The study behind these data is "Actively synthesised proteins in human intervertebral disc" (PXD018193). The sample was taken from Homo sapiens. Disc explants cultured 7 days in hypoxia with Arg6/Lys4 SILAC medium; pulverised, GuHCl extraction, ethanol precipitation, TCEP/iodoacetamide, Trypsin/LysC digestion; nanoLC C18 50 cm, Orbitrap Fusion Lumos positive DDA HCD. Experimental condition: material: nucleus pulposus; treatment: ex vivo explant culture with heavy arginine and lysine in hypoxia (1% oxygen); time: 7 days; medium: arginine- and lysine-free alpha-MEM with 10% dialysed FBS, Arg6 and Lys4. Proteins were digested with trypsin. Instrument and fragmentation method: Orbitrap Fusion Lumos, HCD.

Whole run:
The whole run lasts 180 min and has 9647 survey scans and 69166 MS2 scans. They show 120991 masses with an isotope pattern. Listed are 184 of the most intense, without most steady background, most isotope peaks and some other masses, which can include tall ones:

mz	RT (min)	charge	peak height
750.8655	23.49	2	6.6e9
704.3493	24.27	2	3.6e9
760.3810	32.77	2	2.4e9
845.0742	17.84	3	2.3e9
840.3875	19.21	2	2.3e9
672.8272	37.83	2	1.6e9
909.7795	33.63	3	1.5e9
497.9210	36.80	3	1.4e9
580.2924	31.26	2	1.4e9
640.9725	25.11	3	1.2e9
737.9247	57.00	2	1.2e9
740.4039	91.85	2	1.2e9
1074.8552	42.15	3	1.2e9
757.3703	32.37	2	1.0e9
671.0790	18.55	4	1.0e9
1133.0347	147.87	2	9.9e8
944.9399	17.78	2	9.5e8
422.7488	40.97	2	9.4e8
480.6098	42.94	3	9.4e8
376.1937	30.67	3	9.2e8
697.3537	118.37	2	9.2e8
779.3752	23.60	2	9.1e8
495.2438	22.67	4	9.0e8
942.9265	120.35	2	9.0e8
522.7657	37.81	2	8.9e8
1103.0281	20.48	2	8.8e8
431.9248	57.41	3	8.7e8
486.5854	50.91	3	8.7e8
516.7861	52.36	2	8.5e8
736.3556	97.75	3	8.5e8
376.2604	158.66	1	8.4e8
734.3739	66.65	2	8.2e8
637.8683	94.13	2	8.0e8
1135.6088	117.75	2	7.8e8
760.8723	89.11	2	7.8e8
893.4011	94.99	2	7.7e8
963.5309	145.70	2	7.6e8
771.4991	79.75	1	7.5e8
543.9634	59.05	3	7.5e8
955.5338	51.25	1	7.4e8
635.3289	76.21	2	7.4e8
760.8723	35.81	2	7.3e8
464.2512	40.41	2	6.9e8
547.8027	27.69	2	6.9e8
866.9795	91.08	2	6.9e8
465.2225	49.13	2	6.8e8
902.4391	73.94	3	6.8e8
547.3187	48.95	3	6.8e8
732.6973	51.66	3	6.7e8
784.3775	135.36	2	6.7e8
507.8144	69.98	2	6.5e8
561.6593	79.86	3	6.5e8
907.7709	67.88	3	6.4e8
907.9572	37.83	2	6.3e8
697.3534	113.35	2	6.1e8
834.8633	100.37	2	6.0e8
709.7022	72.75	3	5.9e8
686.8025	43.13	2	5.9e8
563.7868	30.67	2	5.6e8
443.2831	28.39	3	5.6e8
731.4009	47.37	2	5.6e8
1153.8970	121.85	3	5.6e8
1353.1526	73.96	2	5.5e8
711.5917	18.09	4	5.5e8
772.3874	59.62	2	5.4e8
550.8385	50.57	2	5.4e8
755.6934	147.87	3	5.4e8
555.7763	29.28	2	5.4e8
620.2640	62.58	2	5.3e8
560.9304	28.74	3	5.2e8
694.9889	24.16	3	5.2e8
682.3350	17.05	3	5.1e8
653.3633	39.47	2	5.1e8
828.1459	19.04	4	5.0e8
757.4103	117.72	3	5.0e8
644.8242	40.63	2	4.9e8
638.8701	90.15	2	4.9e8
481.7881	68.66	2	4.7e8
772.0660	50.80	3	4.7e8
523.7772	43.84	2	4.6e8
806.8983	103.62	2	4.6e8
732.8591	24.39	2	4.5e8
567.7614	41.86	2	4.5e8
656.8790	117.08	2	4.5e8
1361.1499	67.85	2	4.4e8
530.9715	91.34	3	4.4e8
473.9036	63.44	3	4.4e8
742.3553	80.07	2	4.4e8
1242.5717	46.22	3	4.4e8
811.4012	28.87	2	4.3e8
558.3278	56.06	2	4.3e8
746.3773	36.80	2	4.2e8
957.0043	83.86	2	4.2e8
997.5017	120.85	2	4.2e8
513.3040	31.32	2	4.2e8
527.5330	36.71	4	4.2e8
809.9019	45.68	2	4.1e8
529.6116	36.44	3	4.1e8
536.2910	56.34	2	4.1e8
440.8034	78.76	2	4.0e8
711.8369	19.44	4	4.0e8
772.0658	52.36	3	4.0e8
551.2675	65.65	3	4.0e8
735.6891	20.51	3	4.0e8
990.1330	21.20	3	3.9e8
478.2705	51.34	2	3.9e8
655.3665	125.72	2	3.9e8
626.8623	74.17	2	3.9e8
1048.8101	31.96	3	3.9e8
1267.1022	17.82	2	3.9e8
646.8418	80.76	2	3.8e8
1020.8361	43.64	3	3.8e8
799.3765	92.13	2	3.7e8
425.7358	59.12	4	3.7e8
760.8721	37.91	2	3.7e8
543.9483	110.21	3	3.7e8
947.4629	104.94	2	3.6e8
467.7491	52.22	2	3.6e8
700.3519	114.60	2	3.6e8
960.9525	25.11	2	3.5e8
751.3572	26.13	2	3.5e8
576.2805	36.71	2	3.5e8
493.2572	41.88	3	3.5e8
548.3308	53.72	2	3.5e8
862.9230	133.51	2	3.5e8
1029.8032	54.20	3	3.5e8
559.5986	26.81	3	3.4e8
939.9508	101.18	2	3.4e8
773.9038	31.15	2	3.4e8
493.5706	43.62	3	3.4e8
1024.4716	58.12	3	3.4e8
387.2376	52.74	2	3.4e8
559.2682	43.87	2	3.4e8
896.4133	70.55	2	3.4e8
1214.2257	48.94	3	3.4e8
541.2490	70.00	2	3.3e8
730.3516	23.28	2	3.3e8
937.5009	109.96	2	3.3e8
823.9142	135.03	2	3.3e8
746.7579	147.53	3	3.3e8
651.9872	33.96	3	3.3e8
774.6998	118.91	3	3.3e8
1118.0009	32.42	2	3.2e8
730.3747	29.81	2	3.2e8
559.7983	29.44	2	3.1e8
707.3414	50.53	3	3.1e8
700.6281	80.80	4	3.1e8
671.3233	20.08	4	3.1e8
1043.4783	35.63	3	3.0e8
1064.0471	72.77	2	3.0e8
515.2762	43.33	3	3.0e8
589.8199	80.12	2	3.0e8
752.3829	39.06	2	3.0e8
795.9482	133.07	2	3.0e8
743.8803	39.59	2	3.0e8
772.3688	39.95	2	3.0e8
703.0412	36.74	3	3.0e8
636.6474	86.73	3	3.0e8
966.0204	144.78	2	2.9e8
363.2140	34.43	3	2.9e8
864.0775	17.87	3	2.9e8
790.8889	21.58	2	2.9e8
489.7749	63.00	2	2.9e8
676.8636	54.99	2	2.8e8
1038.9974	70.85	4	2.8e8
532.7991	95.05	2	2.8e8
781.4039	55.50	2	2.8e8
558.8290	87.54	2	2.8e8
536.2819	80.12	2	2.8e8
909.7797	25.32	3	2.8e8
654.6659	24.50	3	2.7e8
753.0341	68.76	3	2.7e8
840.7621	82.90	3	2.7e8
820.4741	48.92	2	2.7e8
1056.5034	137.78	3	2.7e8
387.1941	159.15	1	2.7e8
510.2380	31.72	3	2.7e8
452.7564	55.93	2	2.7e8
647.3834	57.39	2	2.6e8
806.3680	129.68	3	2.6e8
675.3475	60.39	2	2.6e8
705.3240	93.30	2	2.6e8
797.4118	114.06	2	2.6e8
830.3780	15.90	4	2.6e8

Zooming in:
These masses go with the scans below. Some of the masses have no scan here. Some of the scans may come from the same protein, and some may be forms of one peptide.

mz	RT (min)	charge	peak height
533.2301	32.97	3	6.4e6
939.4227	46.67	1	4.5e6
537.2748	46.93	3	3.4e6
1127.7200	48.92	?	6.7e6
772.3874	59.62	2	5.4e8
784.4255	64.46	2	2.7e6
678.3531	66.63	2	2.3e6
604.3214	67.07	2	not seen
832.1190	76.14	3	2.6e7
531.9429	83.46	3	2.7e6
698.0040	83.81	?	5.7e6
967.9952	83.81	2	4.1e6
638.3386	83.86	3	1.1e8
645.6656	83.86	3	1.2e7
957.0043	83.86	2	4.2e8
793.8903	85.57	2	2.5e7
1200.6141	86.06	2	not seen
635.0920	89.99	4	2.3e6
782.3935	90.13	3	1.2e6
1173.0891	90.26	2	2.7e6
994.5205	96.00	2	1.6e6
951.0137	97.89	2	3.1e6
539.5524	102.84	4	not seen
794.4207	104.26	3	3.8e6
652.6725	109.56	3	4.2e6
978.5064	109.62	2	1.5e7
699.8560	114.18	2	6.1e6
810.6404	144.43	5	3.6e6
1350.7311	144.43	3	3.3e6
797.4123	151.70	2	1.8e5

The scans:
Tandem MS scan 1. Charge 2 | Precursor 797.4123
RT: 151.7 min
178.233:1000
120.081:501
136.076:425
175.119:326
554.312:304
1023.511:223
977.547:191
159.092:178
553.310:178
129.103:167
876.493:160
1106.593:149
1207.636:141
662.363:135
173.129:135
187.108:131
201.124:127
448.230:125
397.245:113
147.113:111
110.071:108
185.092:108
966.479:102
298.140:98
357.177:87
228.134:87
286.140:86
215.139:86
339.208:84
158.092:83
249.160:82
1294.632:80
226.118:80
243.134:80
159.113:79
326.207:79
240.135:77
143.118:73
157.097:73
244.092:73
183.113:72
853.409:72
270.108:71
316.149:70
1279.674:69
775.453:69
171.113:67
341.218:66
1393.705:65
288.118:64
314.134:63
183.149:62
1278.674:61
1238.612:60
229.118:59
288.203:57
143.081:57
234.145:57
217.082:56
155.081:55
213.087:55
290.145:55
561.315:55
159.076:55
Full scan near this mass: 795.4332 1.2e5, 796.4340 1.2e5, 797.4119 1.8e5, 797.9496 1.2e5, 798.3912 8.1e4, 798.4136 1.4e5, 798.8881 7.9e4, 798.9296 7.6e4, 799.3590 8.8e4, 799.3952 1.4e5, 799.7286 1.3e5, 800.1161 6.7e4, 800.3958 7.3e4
Call: VTDATETTITISWR
Estimated probability: 0.99
From: Fibronectin (FN1, P02751)
Ions assigned:
mz,ion
158.092,y_1-NH3
159.092,immonium W
173.129,a_2
175.119,y_1
183.113,b_2-H2O
201.124,b_2
270.108,TDA-H2O internal
288.118,TDA internal
298.140,b_3-H2O
316.149,b_3
448.230,y_3
561.315,y_4
662.363,y_5
775.453,y_6
876.493,y_7
977.547,y_8
1106.593,y_9
1207.636,y_10
1278.674,y_11
1279.674,y_11 13C
1393.705,y_12

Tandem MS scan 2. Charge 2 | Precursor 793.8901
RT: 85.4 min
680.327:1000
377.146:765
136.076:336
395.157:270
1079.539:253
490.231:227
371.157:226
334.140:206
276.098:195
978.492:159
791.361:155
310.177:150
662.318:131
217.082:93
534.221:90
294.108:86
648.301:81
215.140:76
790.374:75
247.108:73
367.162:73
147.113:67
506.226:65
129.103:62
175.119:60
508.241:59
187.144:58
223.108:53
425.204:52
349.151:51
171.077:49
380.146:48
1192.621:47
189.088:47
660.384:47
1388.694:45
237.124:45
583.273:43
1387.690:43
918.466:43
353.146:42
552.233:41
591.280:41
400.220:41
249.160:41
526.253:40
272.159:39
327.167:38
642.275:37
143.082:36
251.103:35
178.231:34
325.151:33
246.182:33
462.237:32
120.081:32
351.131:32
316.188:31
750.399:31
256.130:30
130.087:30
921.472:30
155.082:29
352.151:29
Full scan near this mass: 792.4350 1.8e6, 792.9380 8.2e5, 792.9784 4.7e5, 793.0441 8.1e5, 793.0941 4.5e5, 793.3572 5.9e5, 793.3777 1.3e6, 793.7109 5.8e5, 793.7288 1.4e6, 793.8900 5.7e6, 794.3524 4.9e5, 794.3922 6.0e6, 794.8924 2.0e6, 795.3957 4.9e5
Call: [Carbamyl]-SYTITGLQPGTDYK
Estimated probability: 0.90
From: Fibronectin (FN1, P02751)
Ions assigned:
mz,ion
129.103,y_1-H2O
130.087,y_1-NH3
136.076,immonium Y
147.113,y_1
155.082,PG internal
187.144,TI-CO internal
189.088,TD-CO internal
215.140,TI internal
217.082,TD internal
256.130,PGT internal
272.159,ITG internal
276.098,b_2-H2O
294.108,b_2
310.177,y_2
316.188,TIT internal
367.162,a_3
371.157,PGTD internal
377.146,b_3-H2O
380.146,TDY internal
395.157,b_3
400.220,TGLQ internal
425.204,y_3
490.231,b_4-H2O
508.241,b_4
526.253,y_4
534.221,PGTDY internal
583.273,y_5
591.280,b_5-H2O
648.301,b_6-H2O
662.318,y_6-H2O
680.327,y_6
790.374,y_7-H2O
791.361,y_7-NH3
921.472,y_8
978.492,y_9
1079.539,y_10
1192.621,y_11

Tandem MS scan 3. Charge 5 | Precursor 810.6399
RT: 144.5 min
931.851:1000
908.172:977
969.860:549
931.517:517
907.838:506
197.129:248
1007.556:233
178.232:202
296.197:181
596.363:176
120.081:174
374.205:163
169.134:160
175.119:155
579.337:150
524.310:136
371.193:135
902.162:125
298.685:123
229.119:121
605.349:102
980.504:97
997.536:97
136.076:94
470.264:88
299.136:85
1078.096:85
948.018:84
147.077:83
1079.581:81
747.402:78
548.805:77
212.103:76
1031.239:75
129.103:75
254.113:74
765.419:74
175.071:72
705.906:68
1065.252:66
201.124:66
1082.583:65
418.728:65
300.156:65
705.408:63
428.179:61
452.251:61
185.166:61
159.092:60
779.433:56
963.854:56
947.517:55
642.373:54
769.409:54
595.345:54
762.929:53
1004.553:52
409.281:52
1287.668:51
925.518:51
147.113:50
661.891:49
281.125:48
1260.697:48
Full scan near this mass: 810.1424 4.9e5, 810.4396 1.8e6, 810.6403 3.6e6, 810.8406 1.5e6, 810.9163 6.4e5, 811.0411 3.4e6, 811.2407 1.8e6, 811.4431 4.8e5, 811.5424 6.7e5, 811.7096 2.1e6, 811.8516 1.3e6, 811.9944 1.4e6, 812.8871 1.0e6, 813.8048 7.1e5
Call: SSPVVIDASTAIDAPSNLRFLATTPNSLLVSWQPPRAR at M+1
Estimated probability: 0.75
Alternatives: SSPVVIDASTAIDAPSNLRFLATTPN[Deamidated]SLLVSWQPPRAR 0.15
From: Fibronectin (FN1, P02751)
Ions assigned (best match):
mz,ion
120.081,immonium F
147.077,a_2
159.092,immonium W
169.134,PV-CO internal
175.071,b_2
175.119,y_1
197.129,PV internal
201.124,SL internal
212.103,PN internal
229.119,ID internal
254.113,b_3-H2O
281.125,PSN-H2O internal
296.197,PVV internal
298.685,y_5 2+
299.136,PSN internal
300.156,IDA internal
371.193,b_4
409.281,PVVI internal
452.251,b_5-H2O
470.264,b_5
524.310,PVVID internal
548.805,y_9 2+
579.337,y_5-NH3
595.345,PVVIDA internal
596.363,y_5
605.349,y_10 2+
661.891,y_11 2+
705.408,y_12 2+
705.906,y_12 2+ 13C
769.409,b_8
907.838,y_24 3+
908.172,y_24 3+ 13C
931.517,y_25 3+
931.851,y_25 3+ 13C
947.517,y_17 2+
948.018,y_17 2+ 13C
969.860,y_26 3+
980.504,y_8-NH3
997.536,y_8
1007.556,y_27 3+
1031.239,y_28 3+
1079.581,y_9-NH3
1260.697,y_22-NH3 2+

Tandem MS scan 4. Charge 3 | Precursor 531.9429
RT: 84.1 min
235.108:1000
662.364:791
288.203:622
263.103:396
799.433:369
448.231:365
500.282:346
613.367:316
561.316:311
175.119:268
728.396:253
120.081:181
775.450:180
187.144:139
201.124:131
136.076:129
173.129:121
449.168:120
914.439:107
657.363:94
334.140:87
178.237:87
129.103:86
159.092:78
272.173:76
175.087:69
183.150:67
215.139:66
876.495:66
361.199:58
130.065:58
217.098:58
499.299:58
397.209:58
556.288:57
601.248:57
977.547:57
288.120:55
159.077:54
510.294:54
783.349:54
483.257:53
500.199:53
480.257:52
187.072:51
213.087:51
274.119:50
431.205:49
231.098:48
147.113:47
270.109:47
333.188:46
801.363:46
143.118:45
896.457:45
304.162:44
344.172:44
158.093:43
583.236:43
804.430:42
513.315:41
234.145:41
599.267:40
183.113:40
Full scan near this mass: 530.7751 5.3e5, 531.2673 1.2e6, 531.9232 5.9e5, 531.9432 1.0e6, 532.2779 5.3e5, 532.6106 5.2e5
Same neutral mass as scan 1, at another charge, but 68 min earlier. Recurring here: scan 1's b_2, y_1, y_3, y_4, y_5, y_6, y_7 and y_8.
Call: VTDATETTITISWR
Estimated probability: 0.99
From: Fibronectin (FN1, P02751)
Ions assigned:
mz,ion
158.093,y_1-NH3
159.092,immonium W
173.129,a_2
175.119,y_1
183.113,b_2-H2O
201.124,b_2
270.109,TDA-H2O internal
288.120,TDA internal
344.172,y_2-NH3
361.199,y_2
431.205,y_3-NH3
448.231,y_3
561.316,y_4
599.267,b_6-H2O
662.364,y_5
775.450,y_6
801.363,b_8-H2O
876.495,y_7
977.547,y_8

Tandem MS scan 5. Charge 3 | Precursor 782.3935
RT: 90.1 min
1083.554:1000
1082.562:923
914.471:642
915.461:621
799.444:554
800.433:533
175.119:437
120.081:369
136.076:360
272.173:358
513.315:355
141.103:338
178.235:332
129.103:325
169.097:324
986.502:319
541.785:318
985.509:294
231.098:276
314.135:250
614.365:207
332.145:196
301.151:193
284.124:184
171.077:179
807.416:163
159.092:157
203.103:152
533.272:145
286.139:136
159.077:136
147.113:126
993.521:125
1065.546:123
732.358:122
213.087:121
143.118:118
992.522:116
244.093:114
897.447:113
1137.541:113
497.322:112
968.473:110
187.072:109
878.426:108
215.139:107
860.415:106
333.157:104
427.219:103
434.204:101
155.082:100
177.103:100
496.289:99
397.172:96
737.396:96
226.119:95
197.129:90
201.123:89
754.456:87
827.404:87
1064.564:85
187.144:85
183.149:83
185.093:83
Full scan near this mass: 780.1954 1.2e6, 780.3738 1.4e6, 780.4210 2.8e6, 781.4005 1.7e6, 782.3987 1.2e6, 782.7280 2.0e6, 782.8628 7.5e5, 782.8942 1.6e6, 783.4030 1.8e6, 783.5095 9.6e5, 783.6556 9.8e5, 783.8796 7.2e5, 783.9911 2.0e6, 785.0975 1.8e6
Call: TETITGFQVDAVPAN[Deamidated]GQTPIQR at M+1
Estimated probability: 0.20
Alternatives: TETITGFQ[Deamidated]VDAVPAN[Deamidated]GQTPIQR 0.15
From: Fibronectin (FN1, P02751), if the peptide is right
Ions assigned (best match):
mz,ion
120.081,immonium F
141.103,PA-CO internal
159.077,TG internal
169.097,PA internal
175.119,y_1
187.072,DA internal
187.144,TI-CO internal
197.129,VP internal
203.103,a_2
213.087,b_2-H2O
215.139,TI internal
231.098,b_2
244.093,AN[Deamidated]G internal
284.124,PAN[Deamidated] internal
286.139,VDA internal
314.135,b_3-H2O
332.145,b_3
333.157,GFQ internal
427.219,b_4-H2O
434.204,TGFQ internal
496.289,y_4-NH3
513.315,y_4
533.272,y_10-NH3 2+
541.785,y_10 2+
614.365,y_5
732.358,b_7-H2O
799.444,y_7
860.415,b_8-H2O
878.426,b_8
897.447,y_8-NH3
914.471,y_8
968.473,y_9-NH3
985.509,y_9
1082.562,y_10

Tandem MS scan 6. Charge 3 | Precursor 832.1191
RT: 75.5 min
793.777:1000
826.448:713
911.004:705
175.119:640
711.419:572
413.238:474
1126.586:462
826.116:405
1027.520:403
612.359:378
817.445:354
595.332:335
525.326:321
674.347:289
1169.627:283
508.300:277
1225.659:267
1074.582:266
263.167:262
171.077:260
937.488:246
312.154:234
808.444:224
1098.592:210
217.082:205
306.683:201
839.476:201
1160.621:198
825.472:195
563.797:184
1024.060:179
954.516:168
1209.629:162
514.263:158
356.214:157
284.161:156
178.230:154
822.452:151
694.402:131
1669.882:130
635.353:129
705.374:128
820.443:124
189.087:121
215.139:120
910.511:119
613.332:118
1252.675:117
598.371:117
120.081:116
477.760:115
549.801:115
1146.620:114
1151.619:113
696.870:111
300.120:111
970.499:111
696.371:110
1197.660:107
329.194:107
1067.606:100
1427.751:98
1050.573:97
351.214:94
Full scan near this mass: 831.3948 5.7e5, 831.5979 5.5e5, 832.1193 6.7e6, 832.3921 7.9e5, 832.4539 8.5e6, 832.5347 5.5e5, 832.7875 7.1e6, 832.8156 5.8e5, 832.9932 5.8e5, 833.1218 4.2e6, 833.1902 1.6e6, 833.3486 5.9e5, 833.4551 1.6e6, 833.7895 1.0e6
Call: DTLTSRPAQGVVTTLENVSPPRR
Estimated probability: 0.99
From: Fibronectin (FN1, P02751)
Ions assigned:
mz,ion
175.119,y_1
189.087,a_2
215.139,TL internal
217.082,b_2
263.167,y_4 2+
284.161,VSP internal
306.683,y_5 2+
312.154,b_3-H2O
351.214,PPR internal
356.214,y_6 2+
413.238,y_7 2+
477.760,y_8 2+
508.300,y_4-NH3
514.263,b_10 2+
525.326,y_4
563.797,b_11 2+
595.332,y_5-NH3
612.359,y_5
613.332,b_12 2+
635.353,y_11 2+
674.347,b_6
694.402,y_6-NH3
705.374,b_14-H2O 2+
793.777,y_22 3+
808.444,y_7-NH3
825.472,y_7
826.116,precursor-H2O 3+
826.448,precursor-NH3 3+
911.004,y_17 2+
937.488,y_8-NH3
954.516,y_8
970.499,b_9
1024.060,y_19-NH3 2+
1027.520,b_10
1050.573,y_9-NH3
1067.606,y_9
1074.582,y_20-NH3 2+
1098.592,a_11
1126.586,b_11
1151.619,y_10-NH3
1160.621,b_22 2+
1197.660,a_12
1225.659,b_12
1252.675,y_11-NH3
1427.751,b_14
1669.882,b_16

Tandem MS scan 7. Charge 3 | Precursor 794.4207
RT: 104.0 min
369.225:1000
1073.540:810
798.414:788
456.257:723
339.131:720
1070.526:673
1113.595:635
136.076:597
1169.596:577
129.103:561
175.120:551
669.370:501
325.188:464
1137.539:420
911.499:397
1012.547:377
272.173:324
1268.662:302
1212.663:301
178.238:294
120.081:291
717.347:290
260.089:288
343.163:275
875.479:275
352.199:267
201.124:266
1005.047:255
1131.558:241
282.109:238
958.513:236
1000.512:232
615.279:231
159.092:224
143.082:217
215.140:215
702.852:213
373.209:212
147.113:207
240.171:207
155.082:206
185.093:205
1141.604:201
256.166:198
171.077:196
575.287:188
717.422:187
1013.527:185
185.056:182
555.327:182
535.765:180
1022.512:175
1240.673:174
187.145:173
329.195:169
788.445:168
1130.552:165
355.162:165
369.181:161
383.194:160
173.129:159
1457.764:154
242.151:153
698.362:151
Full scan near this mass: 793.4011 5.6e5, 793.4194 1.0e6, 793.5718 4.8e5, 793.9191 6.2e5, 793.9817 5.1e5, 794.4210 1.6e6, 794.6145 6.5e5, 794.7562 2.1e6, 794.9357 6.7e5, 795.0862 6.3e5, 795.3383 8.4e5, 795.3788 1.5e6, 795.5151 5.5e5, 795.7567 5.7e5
Call: [Carbamyl]-DTLTSRPAQGVVTTLENVSPPR
Estimated probability: 0.75
From: Fibronectin (FN1, P02751), if the peptide is right
Ions assigned:
mz,ion
173.129,VT-CO internal
175.120,y_1
185.093,SP internal
187.145,TL-CO internal
201.124,VT internal
215.140,TL internal
256.166,GVV internal
260.089,b_2
272.173,y_2
343.163,ENV internal
352.199,y_3-NH3
355.162,b_3-H2O
369.225,y_3
456.257,y_4
535.765,b_10 2+
555.327,y_5
669.370,y_6
798.414,y_7
911.499,y_8
1005.047,y_19 2+
1012.547,y_9
1070.526,b_10
1113.595,y_10
1141.604,a_11
1169.596,b_11
1212.663,y_11
1240.673,a_12
1268.662,b_12

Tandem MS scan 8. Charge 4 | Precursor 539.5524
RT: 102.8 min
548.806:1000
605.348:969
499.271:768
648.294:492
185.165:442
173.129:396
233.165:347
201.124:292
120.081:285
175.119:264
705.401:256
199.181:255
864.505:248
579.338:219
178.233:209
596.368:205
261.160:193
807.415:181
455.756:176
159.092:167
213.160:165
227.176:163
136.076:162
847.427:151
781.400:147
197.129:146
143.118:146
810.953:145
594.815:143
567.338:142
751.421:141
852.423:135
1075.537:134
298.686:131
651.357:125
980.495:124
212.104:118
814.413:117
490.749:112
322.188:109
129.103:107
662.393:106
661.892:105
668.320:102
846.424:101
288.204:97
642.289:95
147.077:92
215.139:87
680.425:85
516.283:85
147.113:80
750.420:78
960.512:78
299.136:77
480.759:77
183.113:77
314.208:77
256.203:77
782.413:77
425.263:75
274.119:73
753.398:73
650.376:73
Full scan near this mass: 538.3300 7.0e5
Call: FLATTPNSLLVSWQPPRAR at M+1
Estimated probability: 0.99
From: Fibronectin (FN1, P02751)
Ions assigned:
mz,ion
120.081,immonium F
159.092,immonium W
173.129,SL-CO internal
175.119,y_1
183.113,SL-H2O internal
185.165,LV-CO internal
199.181,LL-CO internal
201.124,SL internal
212.104,PN internal
213.160,LV internal
227.176,LL internal
233.165,a_2
261.160,b_2
274.119,SW internal
298.686,y_5 2+
299.136,PNS internal
314.208,SLL internal
455.756,y_7 2+
499.271,y_8 2+
516.283,b_5-H2O
548.806,y_9 2+
579.338,y_5-NH3
596.368,y_5
605.348,y_10 2+
661.892,y_11 2+
662.393,y_11 2+ 13C
705.401,y_12 2+
810.953,y_14 2+
814.413,b_8-H2O

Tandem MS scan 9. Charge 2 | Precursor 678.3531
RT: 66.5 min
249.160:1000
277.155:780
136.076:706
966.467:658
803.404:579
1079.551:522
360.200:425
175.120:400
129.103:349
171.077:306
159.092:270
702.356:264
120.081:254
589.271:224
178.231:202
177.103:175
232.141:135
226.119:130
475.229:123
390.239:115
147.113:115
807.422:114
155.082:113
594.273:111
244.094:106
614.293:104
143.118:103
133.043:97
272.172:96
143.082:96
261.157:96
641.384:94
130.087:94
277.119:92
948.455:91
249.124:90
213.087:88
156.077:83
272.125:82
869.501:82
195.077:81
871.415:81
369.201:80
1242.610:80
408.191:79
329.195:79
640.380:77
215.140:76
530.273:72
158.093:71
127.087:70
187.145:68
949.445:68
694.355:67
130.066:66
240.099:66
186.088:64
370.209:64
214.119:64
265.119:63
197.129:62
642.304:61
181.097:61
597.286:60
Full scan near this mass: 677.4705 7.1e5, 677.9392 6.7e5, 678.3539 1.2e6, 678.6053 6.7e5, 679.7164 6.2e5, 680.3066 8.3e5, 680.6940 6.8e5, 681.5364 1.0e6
Call: IYLYTLNDNAR
Estimated probability: 0.99
From: Fibronectin (FN1, P02751)
Ions assigned:
mz,ion
136.076,immonium Y
158.093,y_1-NH3
175.120,y_1
186.088,NA internal
187.145,TL-CO internal
197.129,TL-H2O internal
215.140,TL internal
249.160,a_2
265.119,YT internal
277.155,b_2
360.200,y_3
390.239,b_3
475.229,y_4
589.271,y_5
702.356,y_6
803.404,y_7
948.455,y_8-H2O
949.445,y_8-NH3
966.467,y_8
1079.551,y_9
1242.610,y_10

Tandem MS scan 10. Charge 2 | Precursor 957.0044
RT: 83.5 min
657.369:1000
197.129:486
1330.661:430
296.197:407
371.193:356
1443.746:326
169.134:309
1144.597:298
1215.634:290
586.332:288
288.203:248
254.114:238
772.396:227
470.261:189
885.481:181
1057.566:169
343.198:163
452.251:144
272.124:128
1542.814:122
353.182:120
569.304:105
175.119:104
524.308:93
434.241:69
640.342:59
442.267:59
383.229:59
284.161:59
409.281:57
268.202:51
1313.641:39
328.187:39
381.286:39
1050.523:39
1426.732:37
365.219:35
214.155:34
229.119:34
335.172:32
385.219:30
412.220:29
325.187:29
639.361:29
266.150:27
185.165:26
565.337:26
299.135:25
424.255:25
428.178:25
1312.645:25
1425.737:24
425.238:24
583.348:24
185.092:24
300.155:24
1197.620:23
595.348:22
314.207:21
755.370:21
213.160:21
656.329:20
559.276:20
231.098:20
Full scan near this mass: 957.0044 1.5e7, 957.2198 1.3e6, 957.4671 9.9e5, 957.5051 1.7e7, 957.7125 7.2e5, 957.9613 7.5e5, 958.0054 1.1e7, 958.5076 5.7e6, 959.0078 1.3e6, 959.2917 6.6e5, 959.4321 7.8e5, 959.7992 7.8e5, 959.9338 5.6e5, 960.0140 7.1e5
Call: SSPVVIDASTAIDAPSNLR
Estimated probability: 0.99
From: Fibronectin (FN1, P02751)
Ions assigned:
mz,ion
169.134,PV-CO internal
175.119,y_1
185.092,SP internal
185.165,VI-CO internal
197.129,PV internal
213.160,VI internal
229.119,ID internal
254.114,b_3-H2O
266.150,SPV-H2O internal
272.124,b_3
284.161,SPV internal
288.203,y_2
296.197,PVV internal
299.135,PSN internal
300.155,IDA internal
328.187,VID internal
343.198,a_4
353.182,b_4-H2O
371.193,b_4
383.229,SPVV internal
385.219,y_3-NH3
409.281,PVVI internal
412.220,PSNL internal
442.267,a_5
452.251,b_5-H2O
470.261,b_5
524.308,PVVID internal
565.337,b_6-H2O
569.304,y_5-NH3
583.348,b_6
586.332,y_5
595.348,PVVIDA internal
639.361,y_6-H2O
640.342,y_6-NH3
657.369,y_6
755.370,y_7-NH3
772.396,y_7
885.481,y_8
1057.566,y_10
1144.597,y_11
1197.620,y_12-H2O
1215.634,y_12
1312.645,y_13-H2O
1313.641,y_13-NH3
1330.661,y_13
1425.737,y_14-H2O
1426.732,y_14-NH3
1443.746,y_14
1542.814,y_15

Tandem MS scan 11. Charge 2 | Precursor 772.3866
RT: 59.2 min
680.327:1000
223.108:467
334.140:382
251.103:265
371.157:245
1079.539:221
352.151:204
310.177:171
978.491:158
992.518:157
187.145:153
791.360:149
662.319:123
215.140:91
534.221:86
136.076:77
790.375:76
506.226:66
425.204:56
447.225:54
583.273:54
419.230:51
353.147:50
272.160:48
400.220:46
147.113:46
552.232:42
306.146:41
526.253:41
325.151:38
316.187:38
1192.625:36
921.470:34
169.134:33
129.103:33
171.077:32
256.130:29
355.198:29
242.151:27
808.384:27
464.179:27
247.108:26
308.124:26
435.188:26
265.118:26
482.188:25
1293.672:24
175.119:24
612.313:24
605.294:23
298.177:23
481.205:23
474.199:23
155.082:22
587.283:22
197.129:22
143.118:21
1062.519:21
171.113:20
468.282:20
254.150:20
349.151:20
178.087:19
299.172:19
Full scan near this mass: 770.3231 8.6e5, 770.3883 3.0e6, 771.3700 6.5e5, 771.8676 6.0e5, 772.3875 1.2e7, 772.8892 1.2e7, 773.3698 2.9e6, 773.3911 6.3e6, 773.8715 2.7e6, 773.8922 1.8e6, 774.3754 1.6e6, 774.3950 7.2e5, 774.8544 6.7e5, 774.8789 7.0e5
Compared with scan 2, the neutral mass is about 43.01 Da lighter. The peaks in common include that scan's y_3, y_4, y_5, y_6, y_8, y_9, y_10 and y_11. Shifted by that mass: that scan's b_2 to 251.103, b_3 to 352.151.
Call: SYTITGLQPGTDYK
Estimated probability: 0.99
From: Fibronectin (FN1, P02751)
Ions assigned:
mz,ion
129.103,y_1-H2O
136.076,immonium Y
143.118,GL-CO internal
147.113,y_1
155.082,PG internal
171.113,GL internal
187.145,TI-CO internal
197.129,TI-H2O internal
215.140,TI internal
223.108,a_2
242.151,LQ internal
247.108,YT-H2O internal
251.103,b_2
254.150,ITG-H2O internal
256.130,PGT internal
265.118,YT internal
272.160,ITG internal
298.177,TIT-H2O internal
299.172,GLQ internal
310.177,y_2
316.187,TIT internal
334.140,b_3-H2O
352.151,b_3
371.157,PGTD internal
400.220,TGLQ internal
425.204,y_3
447.225,b_4-H2O
526.253,y_4
534.221,PGTDY internal
583.273,y_5
605.294,b_6-H2O
662.319,y_6-H2O
680.327,y_6
790.375,y_7-H2O
791.360,y_7-NH3
808.384,y_7
921.470,y_8
978.491,y_9
1062.519,y_10-NH3
1079.539,y_10
1192.625,y_11
1293.672,y_12

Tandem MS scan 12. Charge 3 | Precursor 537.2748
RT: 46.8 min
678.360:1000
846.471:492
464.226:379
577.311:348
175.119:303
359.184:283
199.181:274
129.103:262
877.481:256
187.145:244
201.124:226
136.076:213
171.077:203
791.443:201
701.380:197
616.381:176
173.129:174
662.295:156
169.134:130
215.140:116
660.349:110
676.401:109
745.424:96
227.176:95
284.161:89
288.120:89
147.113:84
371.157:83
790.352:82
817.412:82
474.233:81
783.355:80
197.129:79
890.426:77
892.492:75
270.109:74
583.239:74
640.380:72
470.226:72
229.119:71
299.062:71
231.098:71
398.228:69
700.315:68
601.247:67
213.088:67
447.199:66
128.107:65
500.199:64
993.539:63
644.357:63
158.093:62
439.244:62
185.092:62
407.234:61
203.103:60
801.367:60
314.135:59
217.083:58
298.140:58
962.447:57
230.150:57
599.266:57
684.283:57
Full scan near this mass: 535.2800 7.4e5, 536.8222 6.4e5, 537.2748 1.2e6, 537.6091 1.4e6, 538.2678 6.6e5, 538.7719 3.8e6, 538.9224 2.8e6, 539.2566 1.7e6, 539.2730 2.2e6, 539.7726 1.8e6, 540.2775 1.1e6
Against scan 1, the neutral mass is about 15.99 Da heavier. The peaks in common include scan 1's b_2 and y_1. Moved by the same mass: scan 1's y_3 to 464.226, y_4 to 577.311, y_5 to 678.360, y_6 to 791.443, y_7 to 892.492.
Call: VTDATETTITISW[Oxidation]R
Estimated probability: 0.75
From: Fibronectin (FN1, P02751), if the peptide is right
Ions assigned:
mz,ion
158.093,y_1-NH3
173.129,a_2
175.119,y_1
201.124,b_2
270.109,TDA-H2O internal
288.120,TDA internal
298.140,b_3-H2O
359.184,y_2-H2O
447.199,y_3-NH3
464.226,y_3
470.226,b_5-H2O
577.311,y_4
599.266,b_6-H2O
660.349,y_5-H2O
678.360,y_5
700.315,b_7-H2O
791.443,y_6
801.367,b_8-H2O
892.492,y_7
993.539,y_8

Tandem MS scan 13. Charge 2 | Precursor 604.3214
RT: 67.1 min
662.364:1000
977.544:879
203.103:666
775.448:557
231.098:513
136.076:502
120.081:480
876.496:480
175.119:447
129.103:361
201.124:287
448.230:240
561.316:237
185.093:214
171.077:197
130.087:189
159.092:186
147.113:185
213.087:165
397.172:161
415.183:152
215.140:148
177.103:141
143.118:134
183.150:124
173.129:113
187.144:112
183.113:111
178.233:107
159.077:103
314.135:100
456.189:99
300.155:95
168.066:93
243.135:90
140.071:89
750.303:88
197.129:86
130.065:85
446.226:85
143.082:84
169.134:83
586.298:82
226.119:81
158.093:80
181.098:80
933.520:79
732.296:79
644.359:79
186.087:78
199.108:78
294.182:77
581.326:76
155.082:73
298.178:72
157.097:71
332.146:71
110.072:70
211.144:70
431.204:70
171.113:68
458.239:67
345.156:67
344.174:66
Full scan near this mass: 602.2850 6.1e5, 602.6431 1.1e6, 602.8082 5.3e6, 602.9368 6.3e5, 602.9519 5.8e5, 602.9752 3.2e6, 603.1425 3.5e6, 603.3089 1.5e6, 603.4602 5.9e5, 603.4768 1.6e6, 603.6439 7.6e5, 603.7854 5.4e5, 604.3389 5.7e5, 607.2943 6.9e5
Relative to scan 4, the neutral mass is about 386.18 Da lighter. Shared peaks include scan 4's y_1, y_3, y_4, y_5, y_6, y_7 and y_8.
Call: TETTITISWR
Estimated probability: 0.99
From: Fibronectin (FN1, P02751)
Ions assigned:
mz,ion
158.093,y_1-NH3
159.092,immonium W
173.129,IS-CO internal
175.119,y_1
183.113,IS-H2O internal
187.144,TI-CO internal
197.129,TI-H2O internal
201.124,IS internal
203.103,a_2
213.087,b_2-H2O
215.140,TI internal
231.098,b_2
314.135,b_3-H2O
332.146,b_3
344.174,y_2-NH3
415.183,b_4-H2O
431.204,y_3-NH3
448.230,y_3
561.316,y_4
644.359,y_5-H2O
662.364,y_5
775.448,y_6
876.496,y_7
977.544,y_8

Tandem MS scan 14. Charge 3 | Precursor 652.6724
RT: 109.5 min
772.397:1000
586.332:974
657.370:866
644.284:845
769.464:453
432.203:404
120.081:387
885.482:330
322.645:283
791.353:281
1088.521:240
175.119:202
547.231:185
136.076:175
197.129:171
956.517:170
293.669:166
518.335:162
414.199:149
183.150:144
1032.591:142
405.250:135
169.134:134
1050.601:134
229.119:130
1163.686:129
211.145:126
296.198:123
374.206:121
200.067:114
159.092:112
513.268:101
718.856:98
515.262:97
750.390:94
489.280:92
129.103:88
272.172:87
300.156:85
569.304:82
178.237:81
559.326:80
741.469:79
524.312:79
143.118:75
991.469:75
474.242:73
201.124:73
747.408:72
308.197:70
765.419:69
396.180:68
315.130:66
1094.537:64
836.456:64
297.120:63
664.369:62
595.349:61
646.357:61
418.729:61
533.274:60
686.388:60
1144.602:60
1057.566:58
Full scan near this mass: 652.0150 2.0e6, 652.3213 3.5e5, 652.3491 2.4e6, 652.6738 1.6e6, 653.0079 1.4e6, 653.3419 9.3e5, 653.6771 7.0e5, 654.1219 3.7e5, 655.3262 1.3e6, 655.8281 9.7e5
Relative to scan 10, the neutral mass is about 43.00 Da heavier. The peaks in common include scan 10's y_1, y_5, y_6, y_7, y_8, y_10 and y_11. Moved by the same mass: scan 10's b_3 to 315.130, b_4 to 414.199, b_5 to 513.268.
Call: [Carbamyl]-SSPVVIDASTAIDAPSNLR
Estimated probability: 0.85
From: Fibronectin (FN1, P02751)
Ions assigned:
mz,ion
175.119,y_1
200.067,b_2-H2O
293.669,y_5 2+
296.198,PVV internal
297.120,b_3-H2O
300.156,IDA internal
315.130,b_3
414.199,b_4
489.280,y_4
513.268,b_5
524.312,PVVID internal
569.304,y_5-NH3
586.332,y_5
595.349,PVVIDA internal
657.370,y_6
772.397,y_7
885.482,y_8
956.517,y_9
1057.566,y_10
1144.602,y_11

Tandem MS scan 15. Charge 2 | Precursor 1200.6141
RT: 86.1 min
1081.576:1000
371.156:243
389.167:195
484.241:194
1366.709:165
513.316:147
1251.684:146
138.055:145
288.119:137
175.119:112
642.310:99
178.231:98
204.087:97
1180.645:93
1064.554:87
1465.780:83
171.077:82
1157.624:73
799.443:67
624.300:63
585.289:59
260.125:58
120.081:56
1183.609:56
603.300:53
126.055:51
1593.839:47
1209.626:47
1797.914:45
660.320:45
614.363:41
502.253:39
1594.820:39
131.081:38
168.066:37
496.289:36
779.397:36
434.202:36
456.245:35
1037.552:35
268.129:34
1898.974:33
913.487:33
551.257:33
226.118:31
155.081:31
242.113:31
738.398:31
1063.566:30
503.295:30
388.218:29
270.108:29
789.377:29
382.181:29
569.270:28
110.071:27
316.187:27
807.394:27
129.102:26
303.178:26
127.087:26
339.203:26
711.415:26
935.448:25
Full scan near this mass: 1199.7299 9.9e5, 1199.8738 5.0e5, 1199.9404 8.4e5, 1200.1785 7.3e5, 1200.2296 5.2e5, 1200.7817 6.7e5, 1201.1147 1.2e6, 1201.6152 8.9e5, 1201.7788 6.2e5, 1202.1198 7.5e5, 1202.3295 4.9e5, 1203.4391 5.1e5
Call: [Carbamidomethyl]-TETITGFQVDAVPANGQTPIQR
Estimated probability: 0.65
Alternatives: TE[Carbamidomethyl]TITGFQVDAVPANGQTPIQR 0.05
From: Fibronectin (FN1, P02751), if the peptide is right
Ions assigned (best match):
mz,ion
120.081,immonium F
131.081,a_1
175.119,y_1
260.125,a_2
270.108,b_2-H2O
288.119,b_2
303.178,y_2
316.187,TIT internal
339.203,PIQ internal
371.156,b_3-H2O
389.167,b_3
434.202,TGFQ internal
484.241,b_4-H2O
496.289,y_4-NH3
502.253,b_4
513.316,y_4
569.270,PANGQT internal
585.289,b_5-H2O
603.300,b_5
614.363,y_5
642.310,b_6-H2O
660.320,b_6
779.397,a_7
789.377,b_7-H2O
799.443,y_7
807.394,b_7
913.487,y_8
935.448,b_8
1063.566,y_10-H2O
1064.554,y_10-NH3
1081.576,y_10
1180.645,y_11
1251.684,y_12
1366.709,y_13
1465.780,y_14
1593.839,y_15
1797.914,y_17
1898.974,y_18

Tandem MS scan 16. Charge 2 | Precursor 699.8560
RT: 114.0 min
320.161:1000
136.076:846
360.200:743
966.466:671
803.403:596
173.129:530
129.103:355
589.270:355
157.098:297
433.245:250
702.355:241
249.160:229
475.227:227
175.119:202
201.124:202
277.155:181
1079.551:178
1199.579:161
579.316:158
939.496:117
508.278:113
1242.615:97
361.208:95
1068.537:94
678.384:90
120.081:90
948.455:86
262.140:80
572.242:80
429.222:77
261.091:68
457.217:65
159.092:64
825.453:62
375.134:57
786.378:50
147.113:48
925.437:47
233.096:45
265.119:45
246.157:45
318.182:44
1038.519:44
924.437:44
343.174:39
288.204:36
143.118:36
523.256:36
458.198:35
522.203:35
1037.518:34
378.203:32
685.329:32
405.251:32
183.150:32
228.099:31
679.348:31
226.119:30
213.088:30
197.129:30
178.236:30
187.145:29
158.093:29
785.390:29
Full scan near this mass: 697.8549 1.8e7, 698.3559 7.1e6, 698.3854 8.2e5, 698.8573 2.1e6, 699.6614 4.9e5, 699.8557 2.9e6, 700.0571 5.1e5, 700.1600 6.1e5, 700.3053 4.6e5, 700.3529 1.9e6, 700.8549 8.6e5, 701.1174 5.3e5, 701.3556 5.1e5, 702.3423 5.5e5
Relative to scan 9, this peptide measures about 43.01 Da heavier. Shared peaks include that scan's y_3, y_4, y_5, y_6, y_7, y_8, y_9 and y_10. Moved by the same mass: that scan's b_2 to 320.161, b_3 to 433.245.
Call: [Carbamyl]-IYLYTLNDNAR
Estimated probability: 0.90
From: Fibronectin (FN1, P02751)
Ions assigned:
mz,ion
129.103,a_1
136.076,immonium Y
157.098,b_1
158.093,y_1-NH3
175.119,y_1
246.157,y_2
249.160,YL-CO internal
265.119,YT internal
277.155,YL internal
320.161,b_2
343.174,y_3-NH3
360.200,y_3
378.203,LYT internal
405.251,a_3
433.245,b_3
457.217,y_4-H2O
458.198,y_4-NH3
475.227,y_4
572.242,y_5-NH3
589.270,y_5
679.348,b_5-H2O
685.329,y_6-NH3
702.355,y_6
785.390,y_7-H2O
786.378,y_7-NH3
803.403,y_7
948.455,y_8-H2O
966.466,y_8
1079.551,y_9
1242.615,y_10

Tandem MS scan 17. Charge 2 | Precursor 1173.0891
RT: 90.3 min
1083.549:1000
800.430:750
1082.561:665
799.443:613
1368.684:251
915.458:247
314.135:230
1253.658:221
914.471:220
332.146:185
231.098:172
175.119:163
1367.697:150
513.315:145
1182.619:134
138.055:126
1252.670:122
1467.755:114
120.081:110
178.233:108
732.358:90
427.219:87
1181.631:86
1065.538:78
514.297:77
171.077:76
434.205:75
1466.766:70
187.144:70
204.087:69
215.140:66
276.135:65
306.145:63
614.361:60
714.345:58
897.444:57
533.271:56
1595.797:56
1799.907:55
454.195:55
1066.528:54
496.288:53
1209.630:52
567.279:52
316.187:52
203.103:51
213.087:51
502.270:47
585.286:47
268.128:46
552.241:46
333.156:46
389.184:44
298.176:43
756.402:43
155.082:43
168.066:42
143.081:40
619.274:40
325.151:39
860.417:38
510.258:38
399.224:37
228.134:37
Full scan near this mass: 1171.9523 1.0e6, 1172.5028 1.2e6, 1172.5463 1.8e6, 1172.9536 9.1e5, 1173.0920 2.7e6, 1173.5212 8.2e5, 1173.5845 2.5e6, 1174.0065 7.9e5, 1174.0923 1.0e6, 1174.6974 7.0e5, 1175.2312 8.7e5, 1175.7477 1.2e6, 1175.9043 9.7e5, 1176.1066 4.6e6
Call: TETITGFQVDAVPAN[Deamidated]GQ[Deamidated]TPIQR
Estimated probability: 0.95
From: Fibronectin (FN1, P02751)
Ions assigned:
mz,ion
120.081,immonium F
175.119,y_1
187.144,TI-CO internal
203.103,a_2
213.087,b_2-H2O
215.140,TI internal
228.134,QV internal
231.098,b_2
276.135,FQ internal
298.176,TIT-H2O internal
306.145,TGF internal
314.135,b_3-H2O
316.187,TIT internal
332.146,b_3
333.156,GFQ internal
427.219,b_4-H2O
434.205,TGFQ internal
496.288,y_4-NH3
513.315,y_4
585.286,b_6-H2O
614.361,y_5
732.358,b_7-H2O
800.430,y_7
860.417,b_8-H2O
897.444,y_8-H2O
915.458,y_8
1065.538,y_10-H2O
1066.528,y_10-NH3
1083.549,y_10
1182.619,y_11
1253.658,y_12
1368.684,y_13
1467.755,y_14
1595.797,y_15
1799.907,y_17

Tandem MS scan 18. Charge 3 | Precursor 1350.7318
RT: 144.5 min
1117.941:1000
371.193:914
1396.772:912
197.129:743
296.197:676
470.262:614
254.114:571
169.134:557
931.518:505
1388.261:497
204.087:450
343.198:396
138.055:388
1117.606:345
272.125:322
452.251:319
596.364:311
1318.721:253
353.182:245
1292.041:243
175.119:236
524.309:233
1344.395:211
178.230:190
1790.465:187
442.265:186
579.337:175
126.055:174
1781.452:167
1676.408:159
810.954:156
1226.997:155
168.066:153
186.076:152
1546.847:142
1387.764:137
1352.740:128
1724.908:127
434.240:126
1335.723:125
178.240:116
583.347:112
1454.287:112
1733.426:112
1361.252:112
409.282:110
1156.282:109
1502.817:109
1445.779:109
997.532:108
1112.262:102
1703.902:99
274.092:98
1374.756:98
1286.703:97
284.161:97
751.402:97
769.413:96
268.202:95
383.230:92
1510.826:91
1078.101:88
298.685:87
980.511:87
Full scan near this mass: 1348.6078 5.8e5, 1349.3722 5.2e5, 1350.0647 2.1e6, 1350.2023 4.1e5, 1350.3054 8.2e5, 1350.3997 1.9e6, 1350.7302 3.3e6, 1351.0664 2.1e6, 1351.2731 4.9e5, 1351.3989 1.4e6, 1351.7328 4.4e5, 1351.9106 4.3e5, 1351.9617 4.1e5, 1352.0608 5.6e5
Call: SSPVVIDASTAIDAPSNLRFLATTPNSLLVSWQPPRAR at M+2
Estimated probability: 0.90
From: Fibronectin (FN1, P02751)
Ions assigned:
mz,ion
169.134,PV-CO internal
175.119,y_1
197.129,PV internal
254.114,b_3-H2O
272.125,b_3
284.161,SPV internal
296.197,PVV internal
298.685,y_5 2+
343.198,a_4
353.182,b_4-H2O
371.193,b_4
383.230,SPVV internal
409.282,PVVI internal
442.265,a_5
452.251,b_5-H2O
470.262,b_5
524.309,PVVID internal
579.337,y_5-NH3
583.347,b_6
596.364,y_5
751.402,b_8-H2O
769.413,b_8
810.954,y_14 2+
980.511,y_8-NH3
997.532,y_8
1292.041,y_36 3+
1344.395,precursor-NH3 3+
1352.740,y_24-NH3 2+
1361.252,y_24 2+
1387.764,y_25-H2O 2+
1388.261,y_25-NH3 2+
1396.772,y_25 2+
1445.779,y_26-NH3 2+
1454.287,y_26 2+
1510.826,y_27 2+
1724.908,y_32-NH3 2+
1733.426,y_32 2+
1781.452,y_33-NH3 2+

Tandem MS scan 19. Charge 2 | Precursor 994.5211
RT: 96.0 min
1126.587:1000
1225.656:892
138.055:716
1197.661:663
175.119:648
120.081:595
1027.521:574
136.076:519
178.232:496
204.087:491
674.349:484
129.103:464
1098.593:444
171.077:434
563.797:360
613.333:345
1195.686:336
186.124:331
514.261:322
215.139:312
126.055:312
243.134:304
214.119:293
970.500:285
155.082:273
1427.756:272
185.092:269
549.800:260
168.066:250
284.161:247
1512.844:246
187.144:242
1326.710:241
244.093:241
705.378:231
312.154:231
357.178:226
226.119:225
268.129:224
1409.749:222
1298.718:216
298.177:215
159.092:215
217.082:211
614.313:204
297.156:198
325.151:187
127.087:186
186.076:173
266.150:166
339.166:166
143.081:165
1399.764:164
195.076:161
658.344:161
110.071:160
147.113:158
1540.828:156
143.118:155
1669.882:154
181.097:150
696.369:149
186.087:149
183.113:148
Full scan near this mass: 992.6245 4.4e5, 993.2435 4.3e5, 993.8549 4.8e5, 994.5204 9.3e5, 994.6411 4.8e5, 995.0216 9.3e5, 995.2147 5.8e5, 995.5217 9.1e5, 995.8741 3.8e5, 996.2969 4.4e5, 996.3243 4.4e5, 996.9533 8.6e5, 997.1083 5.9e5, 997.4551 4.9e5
Compared with scan 6, the neutral mass is about 506.31 Da lighter. Shared peaks include scan 6's b_10, b_10 2+, b_11, b_11 2+, b_12, b_12 2+, b_14 and b_16.
Call: DTLTSRPAQGVVTTLENVS
Estimated probability: 0.99
From: Fibronectin (FN1, P02751)
Ions assigned:
mz,ion
217.082,b_2
297.156,PAQ internal
312.154,b_3-H2O
339.166,LEN-H2O internal
357.178,LEN internal
514.261,b_10 2+
563.797,b_11 2+
613.333,b_12 2+
674.349,b_6
705.378,b_14-H2O 2+
970.500,b_9
1027.521,b_10
1098.593,a_11
1126.587,b_11
1197.661,a_12
1225.656,b_12
1298.718,a_13
1326.710,b_13
1399.764,a_14
1409.749,b_14-H2O
1427.756,b_14
1512.844,a_15
1540.828,b_15
1669.882,b_16

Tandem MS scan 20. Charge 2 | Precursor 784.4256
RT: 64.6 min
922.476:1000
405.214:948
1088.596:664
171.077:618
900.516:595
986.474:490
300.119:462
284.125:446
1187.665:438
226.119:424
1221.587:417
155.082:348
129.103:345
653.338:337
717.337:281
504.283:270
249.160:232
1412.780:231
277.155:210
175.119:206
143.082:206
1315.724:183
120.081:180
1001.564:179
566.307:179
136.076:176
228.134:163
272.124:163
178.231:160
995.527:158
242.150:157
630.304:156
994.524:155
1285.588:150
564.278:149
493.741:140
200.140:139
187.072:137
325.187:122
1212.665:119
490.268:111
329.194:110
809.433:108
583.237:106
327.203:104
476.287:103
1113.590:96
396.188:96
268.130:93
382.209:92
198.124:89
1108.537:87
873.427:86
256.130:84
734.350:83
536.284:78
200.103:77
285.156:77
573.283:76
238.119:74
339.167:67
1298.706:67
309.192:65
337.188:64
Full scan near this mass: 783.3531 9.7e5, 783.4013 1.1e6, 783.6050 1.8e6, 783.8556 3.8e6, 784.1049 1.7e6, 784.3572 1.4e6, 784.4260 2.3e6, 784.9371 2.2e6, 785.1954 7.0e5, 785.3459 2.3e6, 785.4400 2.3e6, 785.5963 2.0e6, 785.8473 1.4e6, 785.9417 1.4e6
Call: AQGVVTTLENVSPPR
Estimated probability: 0.35
From: Fibronectin (FN1, P02751), if the peptide is right
Ions assigned:
mz,ion
175.119,y_1
200.103,b_2
339.167,b_4-NH3
994.524,y_9-H2O
995.527,b_10-H2O
1113.590,y_10
1212.665,y_11

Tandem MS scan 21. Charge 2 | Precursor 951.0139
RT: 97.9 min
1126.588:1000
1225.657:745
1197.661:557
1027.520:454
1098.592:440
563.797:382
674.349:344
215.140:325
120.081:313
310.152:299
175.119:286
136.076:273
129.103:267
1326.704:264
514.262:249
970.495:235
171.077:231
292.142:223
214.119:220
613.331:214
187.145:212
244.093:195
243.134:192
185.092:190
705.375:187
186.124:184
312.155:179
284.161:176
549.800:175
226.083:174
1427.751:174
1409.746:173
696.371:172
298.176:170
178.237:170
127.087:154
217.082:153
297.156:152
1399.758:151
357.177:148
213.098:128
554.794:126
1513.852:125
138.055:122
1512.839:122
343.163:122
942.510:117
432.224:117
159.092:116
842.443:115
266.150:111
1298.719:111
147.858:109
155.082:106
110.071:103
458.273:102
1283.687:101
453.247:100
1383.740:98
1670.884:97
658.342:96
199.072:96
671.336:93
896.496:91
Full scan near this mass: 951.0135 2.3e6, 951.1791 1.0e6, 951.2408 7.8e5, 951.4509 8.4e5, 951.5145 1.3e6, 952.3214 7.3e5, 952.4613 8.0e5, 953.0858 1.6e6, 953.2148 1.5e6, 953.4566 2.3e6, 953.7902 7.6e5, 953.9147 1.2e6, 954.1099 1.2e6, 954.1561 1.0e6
Relative to scan 19, this peptide measures about 87.01 Da lighter. Shared peaks include that scan's b_10, b_10 2+, b_11, b_11 2+, b_12, b_12 2+, b_13 and b_14.
Call: DTLTSRPAQGVVTTLENV
Estimated probability: 0.90
From: Fibronectin (FN1, P02751)
Ions assigned:
mz,ion
187.145,TL-CO internal
199.072,b_2-H2O
214.119,y_2-H2O
215.140,TL internal
217.082,b_2
226.083,EN-H2O internal
243.134,LE internal
244.093,EN internal
297.156,PAQ internal
312.155,b_3-H2O
343.163,y_3-H2O
357.177,LEN internal
453.247,PAQGV internal
458.273,LTSR internal
514.262,b_10 2+
554.794,b_11-H2O 2+
563.797,b_11 2+
613.331,b_12 2+
658.342,y_6-H2O
674.349,b_6
705.375,b_14-H2O 2+
842.443,b_8
970.495,b_9
1027.520,b_10
1098.592,a_11
1126.588,b_11
1197.661,a_12
1225.657,b_12
1326.704,b_13
1399.758,a_14
1409.746,b_14-H2O
1427.751,b_14

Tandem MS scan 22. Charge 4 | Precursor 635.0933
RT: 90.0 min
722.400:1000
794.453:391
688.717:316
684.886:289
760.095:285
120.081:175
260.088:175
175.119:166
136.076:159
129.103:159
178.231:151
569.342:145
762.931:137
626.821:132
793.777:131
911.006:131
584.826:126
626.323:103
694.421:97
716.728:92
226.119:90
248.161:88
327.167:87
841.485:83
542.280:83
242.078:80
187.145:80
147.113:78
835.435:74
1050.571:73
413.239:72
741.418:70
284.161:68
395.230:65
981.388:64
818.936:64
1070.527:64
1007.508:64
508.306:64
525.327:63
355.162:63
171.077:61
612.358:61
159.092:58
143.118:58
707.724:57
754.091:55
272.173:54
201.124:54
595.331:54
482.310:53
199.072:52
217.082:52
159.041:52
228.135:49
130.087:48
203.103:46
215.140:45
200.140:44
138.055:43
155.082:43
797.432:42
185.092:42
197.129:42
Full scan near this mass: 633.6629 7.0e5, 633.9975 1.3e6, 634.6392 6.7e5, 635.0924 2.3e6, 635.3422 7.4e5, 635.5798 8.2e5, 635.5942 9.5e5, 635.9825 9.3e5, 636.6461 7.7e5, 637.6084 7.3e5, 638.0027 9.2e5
Relative to scan 6, the neutral mass is about 43.01 Da heavier. The peaks in common include scan 6's y_1, y_4, y_5, y_7 2+, y_17 2+ and y_22 3+. Shifted by that mass: scan 6's b_2 to 260.088, b_10 to 1070.527.
Call: [Carbamyl]-DTLTSRPAQGVVTTLENVSPPRR
Estimated probability: 0.85
From: Fibronectin (FN1, P02751)
Ions assigned:
mz,ion
159.041,b_1
175.119,y_1
185.092,SP internal
187.145,TL-CO internal
197.129,TL-H2O internal
201.124,VT internal
203.103,TT internal
215.140,TL internal
242.078,b_2-H2O
260.088,b_2
284.161,VSP internal
355.162,b_3-H2O
413.239,y_7 2+
525.327,y_4
584.826,y_10 2+
595.331,y_5-NH3
612.358,y_5
626.323,b_12-NH3 2+
626.821,b_12-NH3 2+ 13C
684.886,y_12 2+
688.717,y_19 3+
722.400,y_20 3+
760.095,y_21 3+
762.931,y_14 2+
793.777,y_22 3+
911.006,y_17 2+
1050.571,y_9-NH3
1070.527,b_10

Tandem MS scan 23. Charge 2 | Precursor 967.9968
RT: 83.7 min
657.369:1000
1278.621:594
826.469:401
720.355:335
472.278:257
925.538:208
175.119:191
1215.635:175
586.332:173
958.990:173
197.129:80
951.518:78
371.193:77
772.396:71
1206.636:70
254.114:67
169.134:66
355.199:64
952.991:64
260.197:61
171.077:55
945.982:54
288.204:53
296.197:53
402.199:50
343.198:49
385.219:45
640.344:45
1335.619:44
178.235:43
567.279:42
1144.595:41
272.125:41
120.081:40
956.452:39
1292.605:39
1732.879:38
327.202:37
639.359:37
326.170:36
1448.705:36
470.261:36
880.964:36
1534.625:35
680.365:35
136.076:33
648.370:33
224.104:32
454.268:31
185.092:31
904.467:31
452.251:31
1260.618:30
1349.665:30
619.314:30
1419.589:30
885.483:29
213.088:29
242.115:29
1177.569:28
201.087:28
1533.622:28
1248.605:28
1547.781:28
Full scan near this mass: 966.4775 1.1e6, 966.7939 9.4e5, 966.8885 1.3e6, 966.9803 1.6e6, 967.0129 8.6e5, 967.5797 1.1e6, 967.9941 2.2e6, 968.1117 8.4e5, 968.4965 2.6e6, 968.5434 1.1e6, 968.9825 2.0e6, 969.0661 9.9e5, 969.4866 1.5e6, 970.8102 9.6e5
Against scan 10, this peptide measures about 21.98 Da heavier. Recurring here: scan 10's y_1, y_2, y_5, y_6, y_7, y_8, y_11 and y_12.
Call: SSPVVIDASTAIDAPSNLR plus a sodium ion in place of a proton (+21.982 Da), site not determined
Estimated probability: 0.90
From: Fibronectin (FN1, P02751)
Ions assigned:
mz,ion
169.134,PV-CO internal
175.119,y_1
185.092,SP internal
197.129,PV internal
254.114,b_3-H2O
272.125,b_3
288.204,y_2
296.197,PVV internal
343.198,a_4
371.193,b_4
385.219,y_3-NH3
452.251,b_5-H2O
470.261,b_5
586.332,y_5
639.359,y_6-H2O
640.344,y_6-NH3
657.369,y_6
720.355,b_7
772.396,y_7
880.964,y_17 2+
885.483,y_8
958.990,precursor-H2O 2+
1144.595,y_11
1215.635,y_12
1260.618,b_13-H2O
1278.621,b_13
1335.619,y_13-NH3
1349.665,b_14
1448.705,y_14-NH3
1547.781,y_15-NH3

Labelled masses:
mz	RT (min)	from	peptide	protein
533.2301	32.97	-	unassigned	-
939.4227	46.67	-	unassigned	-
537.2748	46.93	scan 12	VTDATETTITISW[Oxidation]R (uncertain)	FN1, if the peptide is right
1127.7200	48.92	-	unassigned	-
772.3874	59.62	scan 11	SYTITGLQPGTDYK	FN1
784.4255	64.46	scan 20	AQGVVTTLENVSPPR (only a guess)	FN1, if the peptide is right
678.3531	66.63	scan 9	IYLYTLNDNAR	FN1
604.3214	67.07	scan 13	TETTITISWR	FN1
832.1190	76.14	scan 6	DTLTSRPAQGVVTTLENVSPPRR	FN1
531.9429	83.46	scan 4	VTDATETTITISWR	FN1
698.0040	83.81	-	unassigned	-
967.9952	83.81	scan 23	SSPVVIDASTAIDAPSNLR plus a sodium ion in place of a proton (+21.982 Da), site not determined	FN1
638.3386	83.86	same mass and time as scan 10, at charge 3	SSPVVIDASTAIDAPSNLR	FN1
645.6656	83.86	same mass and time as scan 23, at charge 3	SSPVVIDASTAIDAPSNLR, carrying a sodium ion in place of a proton (+21.982 Da) at an undetermined site	FN1
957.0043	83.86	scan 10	SSPVVIDASTAIDAPSNLR	FN1
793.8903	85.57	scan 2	[Carbamyl]-SYTITGLQPGTDYK	FN1
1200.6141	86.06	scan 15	[Carbamidomethyl]-TETITGFQVDAVPANGQTPIQR (uncertain)	FN1, if the peptide is right
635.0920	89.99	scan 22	[Carbamyl]-DTLTSRPAQGVVTTLENVSPPRR	FN1
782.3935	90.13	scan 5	TETITGFQVDAVPAN[Deamidated]GQTPIQR at M+1 (only a guess)	FN1, if the peptide is right
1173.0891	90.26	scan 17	TETITGFQVDAVPAN[Deamidated]GQ[Deamidated]TPIQR	FN1
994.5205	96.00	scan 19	DTLTSRPAQGVVTTLENVS	FN1
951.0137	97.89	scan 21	DTLTSRPAQGVVTTLENV	FN1
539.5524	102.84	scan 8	FLATTPNSLLVSWQPPRAR at M+1	FN1
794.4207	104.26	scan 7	[Carbamyl]-DTLTSRPAQGVVTTLENVSPPR (uncertain)	FN1, if the peptide is right
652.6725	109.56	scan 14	[Carbamyl]-SSPVVIDASTAIDAPSNLR	FN1
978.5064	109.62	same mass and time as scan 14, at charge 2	[Carbamyl]-SSPVVIDASTAIDAPSNLR	FN1
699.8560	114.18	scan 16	[Carbamyl]-IYLYTLNDNAR	FN1
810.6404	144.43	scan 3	SSPVVIDASTAIDAPSNLRFLATTPNSLLVSWQPPRAR at M+1 (uncertain)	FN1
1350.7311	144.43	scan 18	SSPVVIDASTAIDAPSNLRFLATTPNSLLVSWQPPRAR at M+2	FN1
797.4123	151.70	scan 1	VTDATETTITISWR	FN1

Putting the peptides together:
- Scans 1, 2, 3, 4, 6, 8, 9, 10, 11, 13, 14, 16, 17, 18, 19, 21, 22 and 23: 11 peptides of Fibronectin (FN1, P02751). These scans cover residues 1888-1910, 1913-1926, 1929-1950 and 1958-2020 of its 2477 residues. Scans 5, 7, 12, 15 and 20 may belong here too.